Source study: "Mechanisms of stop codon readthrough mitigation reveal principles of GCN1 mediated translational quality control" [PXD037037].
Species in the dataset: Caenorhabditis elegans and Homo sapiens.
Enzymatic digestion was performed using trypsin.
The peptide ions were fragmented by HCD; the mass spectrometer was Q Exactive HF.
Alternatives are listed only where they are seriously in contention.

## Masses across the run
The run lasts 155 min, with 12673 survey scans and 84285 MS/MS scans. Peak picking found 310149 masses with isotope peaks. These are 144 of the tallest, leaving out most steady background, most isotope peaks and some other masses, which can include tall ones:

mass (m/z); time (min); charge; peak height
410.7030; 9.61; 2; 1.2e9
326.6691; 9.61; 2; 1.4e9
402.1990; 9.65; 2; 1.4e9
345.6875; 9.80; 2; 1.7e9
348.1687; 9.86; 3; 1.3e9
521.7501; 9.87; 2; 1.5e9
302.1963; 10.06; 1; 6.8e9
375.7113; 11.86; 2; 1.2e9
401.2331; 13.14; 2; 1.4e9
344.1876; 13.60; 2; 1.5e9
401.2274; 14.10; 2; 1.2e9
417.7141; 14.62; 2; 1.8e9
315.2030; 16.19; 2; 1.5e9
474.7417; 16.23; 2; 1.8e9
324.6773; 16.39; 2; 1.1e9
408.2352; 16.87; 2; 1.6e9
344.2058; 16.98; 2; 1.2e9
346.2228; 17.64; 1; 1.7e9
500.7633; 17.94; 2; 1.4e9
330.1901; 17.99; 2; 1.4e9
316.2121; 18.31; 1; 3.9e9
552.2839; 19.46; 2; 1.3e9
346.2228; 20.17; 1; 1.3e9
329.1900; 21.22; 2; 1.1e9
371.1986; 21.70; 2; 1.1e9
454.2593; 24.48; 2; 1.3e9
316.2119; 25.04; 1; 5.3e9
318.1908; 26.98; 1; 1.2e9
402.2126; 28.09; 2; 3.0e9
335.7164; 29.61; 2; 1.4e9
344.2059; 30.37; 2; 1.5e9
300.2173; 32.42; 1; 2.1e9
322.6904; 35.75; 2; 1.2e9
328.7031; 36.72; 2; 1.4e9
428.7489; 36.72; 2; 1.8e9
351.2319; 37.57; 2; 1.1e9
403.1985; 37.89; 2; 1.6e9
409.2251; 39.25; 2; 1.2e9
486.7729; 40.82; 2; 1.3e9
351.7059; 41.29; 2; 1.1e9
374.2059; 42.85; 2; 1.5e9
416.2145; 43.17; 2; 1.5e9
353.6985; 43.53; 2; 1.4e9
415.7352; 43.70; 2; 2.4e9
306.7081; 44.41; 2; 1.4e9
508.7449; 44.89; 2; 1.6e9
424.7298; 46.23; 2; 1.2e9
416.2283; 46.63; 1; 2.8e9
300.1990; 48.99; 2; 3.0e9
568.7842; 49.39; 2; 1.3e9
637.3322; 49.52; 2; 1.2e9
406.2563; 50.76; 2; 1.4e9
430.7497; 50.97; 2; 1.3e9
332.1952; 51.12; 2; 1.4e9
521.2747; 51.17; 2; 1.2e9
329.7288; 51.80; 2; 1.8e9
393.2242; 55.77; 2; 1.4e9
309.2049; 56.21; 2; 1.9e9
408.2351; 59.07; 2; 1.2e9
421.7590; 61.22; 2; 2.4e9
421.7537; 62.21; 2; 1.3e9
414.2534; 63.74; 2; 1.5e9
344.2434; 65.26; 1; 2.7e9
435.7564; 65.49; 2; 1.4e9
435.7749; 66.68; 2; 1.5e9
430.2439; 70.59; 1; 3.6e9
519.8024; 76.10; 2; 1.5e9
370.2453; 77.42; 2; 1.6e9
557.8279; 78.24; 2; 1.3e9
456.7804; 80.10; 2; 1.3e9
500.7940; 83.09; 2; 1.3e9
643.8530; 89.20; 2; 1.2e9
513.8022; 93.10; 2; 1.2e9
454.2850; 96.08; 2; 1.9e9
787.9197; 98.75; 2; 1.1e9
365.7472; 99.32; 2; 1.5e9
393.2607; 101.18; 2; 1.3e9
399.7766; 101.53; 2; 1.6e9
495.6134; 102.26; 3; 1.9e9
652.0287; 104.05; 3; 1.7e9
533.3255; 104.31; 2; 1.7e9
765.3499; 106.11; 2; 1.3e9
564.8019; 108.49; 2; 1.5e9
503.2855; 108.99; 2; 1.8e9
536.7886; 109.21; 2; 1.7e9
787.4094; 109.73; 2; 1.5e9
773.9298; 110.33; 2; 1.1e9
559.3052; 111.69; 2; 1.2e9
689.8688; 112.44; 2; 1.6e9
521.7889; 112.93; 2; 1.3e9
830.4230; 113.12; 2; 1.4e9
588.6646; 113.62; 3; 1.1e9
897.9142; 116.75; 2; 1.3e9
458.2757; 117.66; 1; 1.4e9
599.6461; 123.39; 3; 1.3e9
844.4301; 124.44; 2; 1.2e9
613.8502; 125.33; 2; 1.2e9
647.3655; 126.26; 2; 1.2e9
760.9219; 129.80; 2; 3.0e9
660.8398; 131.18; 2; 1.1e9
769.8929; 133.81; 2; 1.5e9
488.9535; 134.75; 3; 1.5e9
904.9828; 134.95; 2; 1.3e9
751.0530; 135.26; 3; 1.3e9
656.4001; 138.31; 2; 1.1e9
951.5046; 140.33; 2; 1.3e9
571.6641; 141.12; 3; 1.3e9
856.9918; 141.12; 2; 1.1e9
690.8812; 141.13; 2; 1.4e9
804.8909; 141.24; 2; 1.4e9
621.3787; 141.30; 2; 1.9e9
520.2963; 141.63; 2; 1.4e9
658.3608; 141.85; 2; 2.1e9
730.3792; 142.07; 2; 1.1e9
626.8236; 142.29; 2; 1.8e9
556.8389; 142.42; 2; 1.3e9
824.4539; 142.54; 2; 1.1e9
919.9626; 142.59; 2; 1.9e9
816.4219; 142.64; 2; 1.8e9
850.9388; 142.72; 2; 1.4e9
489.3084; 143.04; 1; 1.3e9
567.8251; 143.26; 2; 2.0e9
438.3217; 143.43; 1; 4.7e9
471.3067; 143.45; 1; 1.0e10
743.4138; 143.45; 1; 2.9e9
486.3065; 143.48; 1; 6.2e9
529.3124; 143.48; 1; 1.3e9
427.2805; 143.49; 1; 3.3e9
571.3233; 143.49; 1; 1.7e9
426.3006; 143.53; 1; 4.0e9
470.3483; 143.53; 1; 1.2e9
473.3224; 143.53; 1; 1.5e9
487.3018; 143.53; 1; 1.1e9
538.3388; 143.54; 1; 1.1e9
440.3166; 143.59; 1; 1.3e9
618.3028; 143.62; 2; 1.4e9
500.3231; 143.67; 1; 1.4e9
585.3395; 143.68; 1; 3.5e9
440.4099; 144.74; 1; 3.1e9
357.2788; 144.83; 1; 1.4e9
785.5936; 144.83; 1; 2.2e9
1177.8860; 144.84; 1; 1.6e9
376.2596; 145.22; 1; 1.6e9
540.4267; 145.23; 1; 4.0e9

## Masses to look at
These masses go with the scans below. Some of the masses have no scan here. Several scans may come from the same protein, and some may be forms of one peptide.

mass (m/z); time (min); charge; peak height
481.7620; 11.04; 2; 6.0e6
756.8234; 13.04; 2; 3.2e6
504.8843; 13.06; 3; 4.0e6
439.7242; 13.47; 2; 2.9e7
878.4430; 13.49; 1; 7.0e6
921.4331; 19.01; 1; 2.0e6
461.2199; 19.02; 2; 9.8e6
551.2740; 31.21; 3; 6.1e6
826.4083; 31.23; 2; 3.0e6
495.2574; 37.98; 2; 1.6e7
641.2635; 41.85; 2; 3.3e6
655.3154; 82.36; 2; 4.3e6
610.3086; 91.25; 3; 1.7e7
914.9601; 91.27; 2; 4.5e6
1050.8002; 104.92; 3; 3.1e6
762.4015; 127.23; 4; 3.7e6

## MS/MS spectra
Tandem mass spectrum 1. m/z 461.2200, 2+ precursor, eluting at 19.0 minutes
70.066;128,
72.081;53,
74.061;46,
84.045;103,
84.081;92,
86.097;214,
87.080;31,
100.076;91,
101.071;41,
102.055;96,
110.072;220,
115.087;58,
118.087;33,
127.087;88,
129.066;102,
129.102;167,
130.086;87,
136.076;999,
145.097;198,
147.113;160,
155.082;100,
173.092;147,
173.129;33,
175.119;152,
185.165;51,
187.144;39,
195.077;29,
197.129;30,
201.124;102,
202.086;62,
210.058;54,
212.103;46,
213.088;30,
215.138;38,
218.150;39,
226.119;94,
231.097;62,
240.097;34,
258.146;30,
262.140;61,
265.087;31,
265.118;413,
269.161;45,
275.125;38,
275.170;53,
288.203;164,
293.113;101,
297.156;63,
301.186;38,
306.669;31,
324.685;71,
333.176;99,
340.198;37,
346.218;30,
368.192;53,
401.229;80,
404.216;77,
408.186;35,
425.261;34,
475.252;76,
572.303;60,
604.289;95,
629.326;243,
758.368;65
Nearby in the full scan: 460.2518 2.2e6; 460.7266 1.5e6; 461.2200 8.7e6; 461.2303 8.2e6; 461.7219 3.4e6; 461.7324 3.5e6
Proposed sequence: YEGPAAADK, firm
Peak labels: y_1 +K at 147.113; y_2 +D at 262.140; y_3 +A at 333.176; y_4 +A at 404.216; y_5 +A at 475.252; y_6 +P at 572.303; y_7 +G at 629.326; y_8 +E at 758.368; b_2 +YE at 293.113; y_1-H2O at 129.102; y_1-NH3 at 130.086; a_2 at 265.118; internal GP-CO at 127.087; internal GP at 155.082; internal GPA at 226.119; internal GPAA at 297.156; imm P at 70.066; imm E-H2O at 84.045; imm K-NH3 at 84.081; imm E at 102.055; imm Y at 136.076

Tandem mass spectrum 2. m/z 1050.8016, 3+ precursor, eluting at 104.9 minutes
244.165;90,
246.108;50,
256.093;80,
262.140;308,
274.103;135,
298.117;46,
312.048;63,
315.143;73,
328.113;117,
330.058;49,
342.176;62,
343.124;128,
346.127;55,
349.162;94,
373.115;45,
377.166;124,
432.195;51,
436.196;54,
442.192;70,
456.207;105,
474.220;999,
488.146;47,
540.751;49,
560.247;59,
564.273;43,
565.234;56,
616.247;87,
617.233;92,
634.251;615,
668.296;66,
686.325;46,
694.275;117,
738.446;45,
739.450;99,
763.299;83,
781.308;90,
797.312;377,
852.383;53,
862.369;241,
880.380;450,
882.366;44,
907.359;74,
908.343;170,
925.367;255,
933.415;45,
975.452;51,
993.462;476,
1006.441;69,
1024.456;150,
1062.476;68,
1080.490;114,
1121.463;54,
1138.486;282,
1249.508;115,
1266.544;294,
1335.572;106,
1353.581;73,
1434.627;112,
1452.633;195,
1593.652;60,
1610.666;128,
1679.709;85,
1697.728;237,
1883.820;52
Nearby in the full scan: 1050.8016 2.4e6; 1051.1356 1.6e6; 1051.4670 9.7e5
Proposed sequence: GGPHSEESVISGESVSGTWQNVQYC[Carbamidomethyl]PDDK via the M+1 peak, firm
Peak labels: y_2 +DK at 262.140; y_3 +D at 377.166; y_4 +P at 474.220; y_5 +C[Carbamidomethyl] at 634.251; y_6 +Y at 797.312; y_7 +Q at 925.367; y_8 +V at 1024.456; y_9 +N at 1138.486; y_13 at 1610.666; b_4 at 349.162; b_5 +S at 436.196; b_6 +E at 565.234; b_7 +E at 694.275; b_8 +S at 781.308; b_9 +V at 880.380; b_10 +I at 993.462; b_11 +S at 1080.490; b_11²⁺ at 540.751; b_13 +GE at 1266.544; b_14 +S at 1353.581; b_15 +V at 1452.633; b_18 +SGT at 1697.728; b_19 +W at 1883.820; b_20²⁺ +Q at 1006.441; y_4-H2O at 456.207; y_5-H2O at 616.247; y_5-NH3 at 617.233; y_7-H2O at 907.359; y_7-NH3 at 908.343; y_9-NH3 at 1121.463; y_10-NH3 at 1249.508; y_13-NH3 at 1593.652; y_14-H2O at 1679.709; b_8-H2O at 763.299; b_9-H2O at 862.369; b_10-H2O at 975.452; b_11-H2O at 1062.476; b_12-H2O²⁺ at 560.247; b_14-H2O at 1335.572; b_14-H2O²⁺ at 668.296; b_15-H2O at 1434.627; b_19-H2O²⁺ at 933.415; a_9 at 852.383; internal SGT at 246.108; internal SGE-H2O at 256.093; internal SGE at 274.103; internal WQ at 315.143; internal PDD at 328.113; internal QNV at 342.176; internal C[Carbamidomethyl]PD at 373.115; internal C[Carbamidomethyl]PDD at 488.146

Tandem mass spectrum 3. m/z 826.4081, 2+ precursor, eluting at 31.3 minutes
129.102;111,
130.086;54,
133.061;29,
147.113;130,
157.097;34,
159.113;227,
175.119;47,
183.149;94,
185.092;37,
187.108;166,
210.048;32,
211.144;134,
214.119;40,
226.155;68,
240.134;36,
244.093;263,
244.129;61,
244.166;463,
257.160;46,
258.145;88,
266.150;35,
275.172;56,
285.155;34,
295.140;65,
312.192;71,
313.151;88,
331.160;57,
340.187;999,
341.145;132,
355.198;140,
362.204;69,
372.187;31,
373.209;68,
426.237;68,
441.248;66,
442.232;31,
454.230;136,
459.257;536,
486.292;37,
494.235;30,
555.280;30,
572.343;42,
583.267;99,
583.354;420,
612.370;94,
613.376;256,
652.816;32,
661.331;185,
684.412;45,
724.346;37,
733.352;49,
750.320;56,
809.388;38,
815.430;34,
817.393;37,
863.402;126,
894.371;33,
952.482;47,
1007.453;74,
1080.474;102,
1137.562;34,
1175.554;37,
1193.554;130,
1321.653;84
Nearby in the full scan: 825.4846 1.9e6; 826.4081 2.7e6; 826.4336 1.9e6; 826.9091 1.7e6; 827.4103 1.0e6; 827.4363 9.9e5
Proposed sequence: SVGSPSNAHNEIPSQK, firm
Peak labels: y_1 +K at 147.113; y_2 +Q at 275.172; y_3 +S at 362.204; y_4 +P at 459.257; y_5 +I at 572.343; y_7 +NE at 815.430; y_8 +H at 952.482; y_10 +NA at 1137.562; y_12 +PS at 1321.653; y_12²⁺ at 661.331; y_14²⁺ +GS at 733.352; b_2 +SV at 187.108; b_3 +G at 244.129; b_4 +S at 331.160; b_11 at 1080.474; b_12 +I at 1193.554; y_1-H2O at 129.102; y_1-NH3 at 130.086; y_2-H2O at 257.160; y_2-NH3 at 258.145; y_4-H2O at 441.248; y_4-NH3 at 442.232; y_12-NH3²⁺ at 652.816; y_14-H2O²⁺ at 724.346; b_4-H2O at 313.151; b_12-H2O at 1175.554; a_2 at 159.113; precursor-H2O²⁺ at 817.393; internal EIP at 340.187; internal IPSQ at 426.237; internal NEIP at 454.230; internal HNEI at 494.235

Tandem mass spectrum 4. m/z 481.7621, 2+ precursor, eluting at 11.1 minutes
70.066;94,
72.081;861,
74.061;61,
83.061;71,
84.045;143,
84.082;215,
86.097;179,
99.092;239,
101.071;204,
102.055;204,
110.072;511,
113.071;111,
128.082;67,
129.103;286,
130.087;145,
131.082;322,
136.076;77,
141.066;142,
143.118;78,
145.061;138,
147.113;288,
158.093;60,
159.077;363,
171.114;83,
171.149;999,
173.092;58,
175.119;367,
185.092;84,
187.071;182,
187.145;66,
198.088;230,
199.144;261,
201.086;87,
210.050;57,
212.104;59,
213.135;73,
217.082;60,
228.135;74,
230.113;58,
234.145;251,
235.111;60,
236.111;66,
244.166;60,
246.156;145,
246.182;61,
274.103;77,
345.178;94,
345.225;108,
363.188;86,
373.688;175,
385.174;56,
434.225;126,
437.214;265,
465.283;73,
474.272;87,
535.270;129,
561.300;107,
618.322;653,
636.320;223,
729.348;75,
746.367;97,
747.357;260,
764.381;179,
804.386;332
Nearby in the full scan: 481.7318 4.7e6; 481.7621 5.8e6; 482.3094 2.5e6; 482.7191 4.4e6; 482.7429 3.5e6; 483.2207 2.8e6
Proposed sequence: VVQTTAESK, firm
Peak labels: y_1 +K at 147.113; y_2 +S at 234.145; y_3 +E at 363.188; y_4 +A at 434.225; y_5 +T at 535.270; y_6 +T at 636.320; y_7 +Q at 764.381; b_2 +VV at 199.144; y_1-H2O at 129.103; y_1-NH3 at 130.087; y_3-H2O at 345.178; y_7-H2O at 746.367; y_7-NH3 at 747.357; y_7-H2O²⁺ at 373.688; a_2 at 171.149; internal TA at 173.092; internal AE at 201.086; internal QT-H2O at 212.104; internal ES at 217.082; internal VQ at 228.135; internal QT at 230.113; imm V at 72.081; imm T at 74.061; imm E-H2O at 84.045; imm K-NH3 at 84.082; imm Q at 101.071; imm E at 102.055
Further peaks fit a co-eluting peptide: ASGEGSEVAR (2+, m/z 481.73): b_2 at 159.077; y_1 at 175.119; y_2 at 246.156; y_3 at 345.225; y_5 at 561.300; y_6 at 618.322; y_8 at 804.386

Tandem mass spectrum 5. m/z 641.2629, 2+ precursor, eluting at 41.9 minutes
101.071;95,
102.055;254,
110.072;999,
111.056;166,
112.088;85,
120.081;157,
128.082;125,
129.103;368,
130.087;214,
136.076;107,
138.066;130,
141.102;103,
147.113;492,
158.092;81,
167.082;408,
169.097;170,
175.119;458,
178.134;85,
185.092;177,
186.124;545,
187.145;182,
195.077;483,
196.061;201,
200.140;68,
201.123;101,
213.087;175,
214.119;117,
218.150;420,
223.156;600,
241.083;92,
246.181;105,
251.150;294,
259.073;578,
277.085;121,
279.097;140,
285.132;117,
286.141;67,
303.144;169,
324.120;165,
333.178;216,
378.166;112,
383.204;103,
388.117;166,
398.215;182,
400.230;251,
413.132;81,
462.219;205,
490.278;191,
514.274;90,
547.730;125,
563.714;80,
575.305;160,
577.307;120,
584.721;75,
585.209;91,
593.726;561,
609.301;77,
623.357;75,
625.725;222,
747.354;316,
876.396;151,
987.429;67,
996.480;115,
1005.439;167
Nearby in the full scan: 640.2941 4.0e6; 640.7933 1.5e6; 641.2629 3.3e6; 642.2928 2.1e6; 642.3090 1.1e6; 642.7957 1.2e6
Proposed sequence: EM[Oxidation]EEGDIEDAK, firm
Peak labels: y_1 +K at 147.113; y_2 +A at 218.150; y_3 +D at 333.178; y_4 +E at 462.219; y_5 +I at 575.305; y_7 +GD at 747.354; y_8 +E at 876.396; y_9 +E at 1005.439; b_2 +EM[Oxidation] at 277.085; y_1-H2O at 129.103; y_1-NH3 at 130.087; y_2-H2O at 200.140; y_2-NH3 at 201.123; y_9-H2O at 987.429; b_2-CH4SO at 213.087; b_2-H2O at 259.073; b_3-H2O at 388.117; a_1 at 102.055; internal GDI at 286.141

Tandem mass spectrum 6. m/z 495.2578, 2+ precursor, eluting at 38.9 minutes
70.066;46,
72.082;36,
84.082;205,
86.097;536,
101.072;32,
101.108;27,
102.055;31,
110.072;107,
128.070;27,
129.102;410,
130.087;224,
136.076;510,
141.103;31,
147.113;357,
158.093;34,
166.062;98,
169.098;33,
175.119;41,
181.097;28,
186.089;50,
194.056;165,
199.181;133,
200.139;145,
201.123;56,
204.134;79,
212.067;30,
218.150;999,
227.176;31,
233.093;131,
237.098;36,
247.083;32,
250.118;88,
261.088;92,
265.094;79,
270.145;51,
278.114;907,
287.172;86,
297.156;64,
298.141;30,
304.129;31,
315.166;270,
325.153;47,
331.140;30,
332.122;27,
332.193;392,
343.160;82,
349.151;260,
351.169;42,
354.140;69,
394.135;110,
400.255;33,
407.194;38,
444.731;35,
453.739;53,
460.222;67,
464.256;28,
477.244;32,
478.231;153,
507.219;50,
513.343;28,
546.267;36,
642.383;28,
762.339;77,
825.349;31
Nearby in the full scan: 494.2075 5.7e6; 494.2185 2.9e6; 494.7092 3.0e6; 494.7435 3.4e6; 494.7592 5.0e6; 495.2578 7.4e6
Proposed sequence: unassigned

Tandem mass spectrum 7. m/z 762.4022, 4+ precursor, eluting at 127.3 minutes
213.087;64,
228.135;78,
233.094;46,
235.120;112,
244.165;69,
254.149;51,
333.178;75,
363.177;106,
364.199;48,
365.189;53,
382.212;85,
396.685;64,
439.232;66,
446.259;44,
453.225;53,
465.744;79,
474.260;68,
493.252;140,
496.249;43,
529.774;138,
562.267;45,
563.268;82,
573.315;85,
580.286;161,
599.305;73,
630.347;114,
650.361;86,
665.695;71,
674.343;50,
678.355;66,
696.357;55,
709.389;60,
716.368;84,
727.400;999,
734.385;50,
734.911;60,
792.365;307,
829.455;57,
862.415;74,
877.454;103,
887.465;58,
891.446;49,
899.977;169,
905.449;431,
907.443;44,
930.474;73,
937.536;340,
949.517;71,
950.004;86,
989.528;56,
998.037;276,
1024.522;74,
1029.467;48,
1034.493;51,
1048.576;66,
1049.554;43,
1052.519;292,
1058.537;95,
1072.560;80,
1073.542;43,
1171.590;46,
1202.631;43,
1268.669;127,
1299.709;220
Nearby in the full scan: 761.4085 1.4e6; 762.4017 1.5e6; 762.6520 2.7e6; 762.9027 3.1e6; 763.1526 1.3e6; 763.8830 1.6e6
Proposed sequence: AVGHQSPDLFPVGQNSLPHQPIPPSLGEK, firm
Peak labels: y_3 +GEK at 333.178; y_4 +L at 446.259; y_6 +PS at 630.347; y_7 +P at 727.400; y_7²⁺ at 364.199; y_9 +PI at 937.536; y_12 +PHQ at 1299.709; y_12²⁺ at 650.361; y_17²⁺ at 899.977; y_18²⁺ +V at 949.517; y_19²⁺ +P at 998.037; y_19³⁺ at 665.695; b_3 +AVG at 228.135; b_5 +HQ at 493.252; b_6 +S at 580.286; b_8 +PD at 792.365; b_8²⁺ at 396.685; b_9 +L at 905.449; b_9²⁺ at 453.225; b_10 +F at 1052.519; y_7-H2O at 709.389; y_10-NH3 at 1048.576; y_19-NH3²⁺ at 989.528; y_24-H2O²⁺ at 1268.669; a_9 at 877.454; a_10 at 1024.522; internal PD at 213.087; internal PH at 235.120; internal PVG at 254.149; internal PHQ at 363.177; internal PVGQ at 382.212; internal PVGQN at 496.249; internal PHQPI at 573.315

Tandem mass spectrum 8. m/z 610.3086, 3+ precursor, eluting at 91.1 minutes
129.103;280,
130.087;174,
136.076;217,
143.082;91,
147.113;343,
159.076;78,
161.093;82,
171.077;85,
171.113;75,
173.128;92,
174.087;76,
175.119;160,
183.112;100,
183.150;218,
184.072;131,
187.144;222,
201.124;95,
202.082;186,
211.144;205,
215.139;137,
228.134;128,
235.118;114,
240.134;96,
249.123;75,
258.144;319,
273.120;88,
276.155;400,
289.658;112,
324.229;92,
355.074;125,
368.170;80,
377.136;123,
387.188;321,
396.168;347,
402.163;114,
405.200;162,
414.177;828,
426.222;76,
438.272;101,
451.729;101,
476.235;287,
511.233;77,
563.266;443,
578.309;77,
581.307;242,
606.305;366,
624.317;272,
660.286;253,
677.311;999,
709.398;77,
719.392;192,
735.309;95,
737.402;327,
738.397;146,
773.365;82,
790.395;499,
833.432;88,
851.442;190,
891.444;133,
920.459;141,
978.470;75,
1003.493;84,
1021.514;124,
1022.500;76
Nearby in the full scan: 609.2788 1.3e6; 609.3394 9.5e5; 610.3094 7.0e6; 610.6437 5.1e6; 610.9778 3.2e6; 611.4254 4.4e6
Proposed sequence: EFHPLLNSTLNSAEEK, firm
Peak labels: y_1 +K at 147.113; y_2 +E at 276.155; y_3 +E at 405.200; y_4 +A at 476.235; y_5 +S at 563.266; y_6 +N at 677.311; y_7 +L at 790.395; y_8 +T at 891.444; y_9 +S at 978.470; b_3 +EFH at 414.177; b_4 +P at 511.233; b_5 +L at 624.317; b_6 +L at 737.402; b_7 +N at 851.442; b_7²⁺ at 426.222; y_1-H2O at 129.103; y_1-NH3 at 130.087; y_2-H2O at 258.144; y_3-H2O at 387.188; y_6-NH3 at 660.286; y_7-NH3 at 773.365; b_3-H2O at 396.168; b_5-H2O at 606.305; b_6-H2O at 719.392; b_7-H2O at 833.432; b_8-H2O at 920.459; b_9-H2O at 1021.514; b_9-NH3 at 1022.500; a_2 at 249.123; internal SA at 159.076; internal NS-CO at 174.087; internal PL-CO at 183.150; internal NS-H2O at 184.072; internal TL-CO at 187.144; internal NS at 202.082; internal PL at 211.144; internal TL at 215.139; internal LN at 228.134; internal HP at 235.118; internal NSA at 273.120; internal PLL at 324.229; internal NSAE at 402.163; internal PLLN at 438.272

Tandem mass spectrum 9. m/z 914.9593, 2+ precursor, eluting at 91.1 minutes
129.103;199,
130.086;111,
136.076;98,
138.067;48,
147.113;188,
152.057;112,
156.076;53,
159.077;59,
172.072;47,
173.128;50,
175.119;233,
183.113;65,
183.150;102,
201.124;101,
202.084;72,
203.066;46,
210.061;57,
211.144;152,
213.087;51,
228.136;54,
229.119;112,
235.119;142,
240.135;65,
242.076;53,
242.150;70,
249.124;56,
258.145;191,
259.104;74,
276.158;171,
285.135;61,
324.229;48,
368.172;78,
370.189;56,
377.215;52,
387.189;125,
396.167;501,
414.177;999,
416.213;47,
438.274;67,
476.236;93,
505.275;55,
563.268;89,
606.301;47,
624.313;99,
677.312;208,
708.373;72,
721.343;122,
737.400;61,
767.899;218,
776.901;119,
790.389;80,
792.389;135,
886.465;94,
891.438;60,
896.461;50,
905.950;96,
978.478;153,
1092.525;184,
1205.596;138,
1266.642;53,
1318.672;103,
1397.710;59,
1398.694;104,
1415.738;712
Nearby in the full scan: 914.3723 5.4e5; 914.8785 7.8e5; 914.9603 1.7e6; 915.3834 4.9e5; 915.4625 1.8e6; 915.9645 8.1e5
The same neutral mass as scan 8, at another charge and at about the same time. The peaks in common include scan 8's y_1, y_2, y_4, y_5, y_6, y_7, y_8 and y_9.
Proposed sequence: EFHPLLNSTLNSAEEK, firm
Peak labels: y_1 +K at 147.113; y_2 +E at 276.158; y_4 +AE at 476.236; y_5 +S at 563.268; y_6 +N at 677.312; y_7 +L at 790.389; y_8 +T at 891.438; y_9 +S at 978.478; y_10 +N at 1092.525; y_11 +L at 1205.596; y_12 +L at 1318.672; y_13 +P at 1415.738; y_13²⁺ at 708.373; y_14²⁺ +H at 776.901; b_3 +EFH at 414.177; b_5 +PL at 624.313; b_6 +L at 737.400; b_11 at 1266.642; y_1-H2O at 129.103; y_1-NH3 at 130.086; y_2-H2O at 258.145; y_3-H2O at 387.189; y_13-H2O at 1397.710; y_13-NH3 at 1398.694; y_14-H2O²⁺ at 767.899; b_2-H2O at 259.104; b_3-H2O at 396.167; b_5-H2O at 606.301; a_2 at 249.124; precursor-H2O²⁺ at 905.950; internal SA at 159.077; internal PL-CO at 183.150; internal NS at 202.084; internal PL at 211.144; internal LN at 228.136; internal HP at 235.119; internal FH at 285.135; internal PLL at 324.229; internal LNST at 416.213; internal PLLN at 438.274

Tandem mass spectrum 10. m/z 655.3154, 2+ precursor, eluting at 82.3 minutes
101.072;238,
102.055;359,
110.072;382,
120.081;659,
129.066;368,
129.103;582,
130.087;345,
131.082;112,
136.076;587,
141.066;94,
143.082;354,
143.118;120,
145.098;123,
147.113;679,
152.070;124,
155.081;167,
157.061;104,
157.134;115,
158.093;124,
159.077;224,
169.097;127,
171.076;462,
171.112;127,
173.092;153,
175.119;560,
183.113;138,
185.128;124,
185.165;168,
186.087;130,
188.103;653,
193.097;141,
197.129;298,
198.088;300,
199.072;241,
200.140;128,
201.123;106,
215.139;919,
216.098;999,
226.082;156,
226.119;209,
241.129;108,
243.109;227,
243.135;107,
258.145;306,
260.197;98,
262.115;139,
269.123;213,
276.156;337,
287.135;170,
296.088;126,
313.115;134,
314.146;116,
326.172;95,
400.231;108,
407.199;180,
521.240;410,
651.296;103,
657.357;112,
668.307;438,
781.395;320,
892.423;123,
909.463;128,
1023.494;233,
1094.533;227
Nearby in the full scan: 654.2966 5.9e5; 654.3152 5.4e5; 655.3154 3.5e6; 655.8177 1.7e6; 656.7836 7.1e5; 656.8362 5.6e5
Proposed sequence: NTANQLFNMEK, firm
Peak labels: y_1 +K at 147.113; y_2 +E at 276.156; y_3 +M at 407.199; y_4 +N at 521.240; y_5 +F at 668.307; y_6 +L at 781.395; y_7 +Q at 909.463; y_8 +N at 1023.494; y_9 +A at 1094.533; b_2 +NT at 216.098; b_3 +A at 287.135; y_1-H2O at 129.103; y_1-NH3 at 130.087; y_2-H2O at 258.145; y_7-NH3 at 892.423; b_2-H2O at 198.088; b_2-NH3 at 199.072; b_3-H2O at 269.123; a_2 at 188.103; internal TA-CO at 145.098; internal TA-H2O at 155.081; internal AN-CO at 158.093; internal TA at 173.092; internal AN at 186.087; internal NQ at 243.109; internal ANQ at 314.146; imm Q at 101.072; imm E at 102.055; imm F at 120.081

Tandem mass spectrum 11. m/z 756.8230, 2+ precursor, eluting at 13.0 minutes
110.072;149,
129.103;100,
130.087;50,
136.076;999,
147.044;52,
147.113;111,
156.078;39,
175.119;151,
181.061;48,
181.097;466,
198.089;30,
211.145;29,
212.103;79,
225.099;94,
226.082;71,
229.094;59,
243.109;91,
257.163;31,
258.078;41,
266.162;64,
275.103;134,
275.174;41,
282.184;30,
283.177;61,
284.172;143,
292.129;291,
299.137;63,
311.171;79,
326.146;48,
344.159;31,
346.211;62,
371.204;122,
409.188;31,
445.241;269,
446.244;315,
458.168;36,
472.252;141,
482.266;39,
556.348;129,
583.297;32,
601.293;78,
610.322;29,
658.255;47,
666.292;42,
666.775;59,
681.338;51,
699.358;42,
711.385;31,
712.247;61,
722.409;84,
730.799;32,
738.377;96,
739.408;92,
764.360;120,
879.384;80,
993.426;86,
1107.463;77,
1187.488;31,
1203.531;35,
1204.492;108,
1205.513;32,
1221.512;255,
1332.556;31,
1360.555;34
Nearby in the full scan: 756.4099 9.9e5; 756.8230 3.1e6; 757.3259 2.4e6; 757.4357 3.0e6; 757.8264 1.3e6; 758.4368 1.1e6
Proposed sequence: YQNNNDYETSHK, firm
Peak labels: y_1 +K at 147.113; y_2 +H at 284.172; y_3 +S at 371.204; y_4 +T at 472.252; y_5 +E at 601.293; y_6 +Y at 764.360; y_7 +D at 879.384; y_8 +N at 993.426; y_9 +N at 1107.463; y_10 +N at 1221.512; b_2 +YQ at 292.129; y_1-H2O at 129.103; y_1-NH3 at 130.087; y_2-H2O at 266.162; y_10-NH3 at 1204.492; y_11-NH3 at 1332.556; y_11-NH3²⁺ at 666.775; b_2-NH3 at 275.103; internal SH at 225.099; internal NN at 229.094; internal QN at 243.109; internal TSH at 326.146; imm H at 110.072; imm Y at 136.076

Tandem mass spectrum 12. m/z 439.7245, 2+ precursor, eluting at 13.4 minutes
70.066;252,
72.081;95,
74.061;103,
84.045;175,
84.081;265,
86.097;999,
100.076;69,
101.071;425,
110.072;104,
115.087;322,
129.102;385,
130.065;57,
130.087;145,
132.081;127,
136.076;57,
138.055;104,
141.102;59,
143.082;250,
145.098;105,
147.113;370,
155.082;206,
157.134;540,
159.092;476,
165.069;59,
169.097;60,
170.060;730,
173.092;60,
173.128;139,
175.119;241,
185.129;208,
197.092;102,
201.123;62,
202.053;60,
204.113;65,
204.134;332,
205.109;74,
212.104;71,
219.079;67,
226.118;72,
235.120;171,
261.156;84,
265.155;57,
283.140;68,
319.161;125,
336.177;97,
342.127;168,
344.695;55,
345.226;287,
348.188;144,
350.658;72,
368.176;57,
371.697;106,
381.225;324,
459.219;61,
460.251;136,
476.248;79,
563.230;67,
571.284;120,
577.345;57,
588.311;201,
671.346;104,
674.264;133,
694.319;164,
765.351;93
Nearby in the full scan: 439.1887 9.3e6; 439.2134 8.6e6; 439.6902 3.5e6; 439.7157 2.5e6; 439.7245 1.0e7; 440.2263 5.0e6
Proposed sequence: LASMQSNK, firm
Peak labels: y_1 +K at 147.113; y_2 +N at 261.156; y_3 +S at 348.188; y_4 +Q at 476.248; y_6 +SM at 694.319; y_7 +A at 765.351; b_2 +LA at 185.129; y_1-H2O at 129.102; y_1-NH3 at 130.087; y_4-NH3 at 459.219; a_2 at 157.134; imm Q-NH3 at 84.045; imm K-NH3 at 84.081; imm L/I at 86.097; imm Q at 101.071

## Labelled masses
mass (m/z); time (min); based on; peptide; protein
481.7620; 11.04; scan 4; VVQTTAESK; imp-2
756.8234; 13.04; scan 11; YQNNNDYETSHK; Vitelline membrane outer layer protein 1 (G5EBG1)
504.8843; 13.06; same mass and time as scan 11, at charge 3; YQNNNDYETSHK; Vitelline membrane outer layer protein 1 (G5EBG1)
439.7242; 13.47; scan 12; LASMQSNK; ttr-15
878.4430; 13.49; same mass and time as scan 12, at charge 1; LASMQSNK; ttr-15
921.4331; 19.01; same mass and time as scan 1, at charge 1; YEGPAAADK; Vitelline membrane outer layer protein 1 (G5EBG1)
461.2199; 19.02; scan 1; YEGPAAADK; Vitelline membrane outer layer protein 1 (G5EBG1)
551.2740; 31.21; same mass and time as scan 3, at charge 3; SVGSPSNAHNEIPSQK; gldi-5
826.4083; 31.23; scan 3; SVGSPSNAHNEIPSQK; gldi-5
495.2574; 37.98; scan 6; unassigned; -
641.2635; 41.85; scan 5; EM[Oxidation]EEGDIEDAK; imp-2
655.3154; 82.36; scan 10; NTANQLFNMEK; gldi-5
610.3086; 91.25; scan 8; EFHPLLNSTLNSAEEK; plin-1
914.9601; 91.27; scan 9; EFHPLLNSTLNSAEEK; plin-1
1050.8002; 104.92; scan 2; GGPHSEESVISGESVSGTWQNVQYC[Carbamidomethyl]PDDK via the M+1 peak; Vitelline membrane outer layer protein 1 (G5EBG1)
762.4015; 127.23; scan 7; AVGHQSPDLFPVGQNSLPHQPIPPSLGEK; famk-1

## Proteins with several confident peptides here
- Scans 1, 2 and 11: 3 peptides of Vitelline membrane outer layer protein 1 (CELE_Y57G11A.2, G5EBG1). These scans cover residues 77-105, 217-228 and 235-243 of its 640 residues.
- Scans 3 and 10: 2 peptides of Chondroitin proteoglycan 4 domain-containing protein (gldi-5, Q17966). These scans cover residues 161-171 and 262-277 of its 397 residues.
- Scans 4 and 5: 2 peptides of Intramembrane protease 2 (imp-2, P49049). These scans cover residues 223-233 and 371-379 of its 468 residues.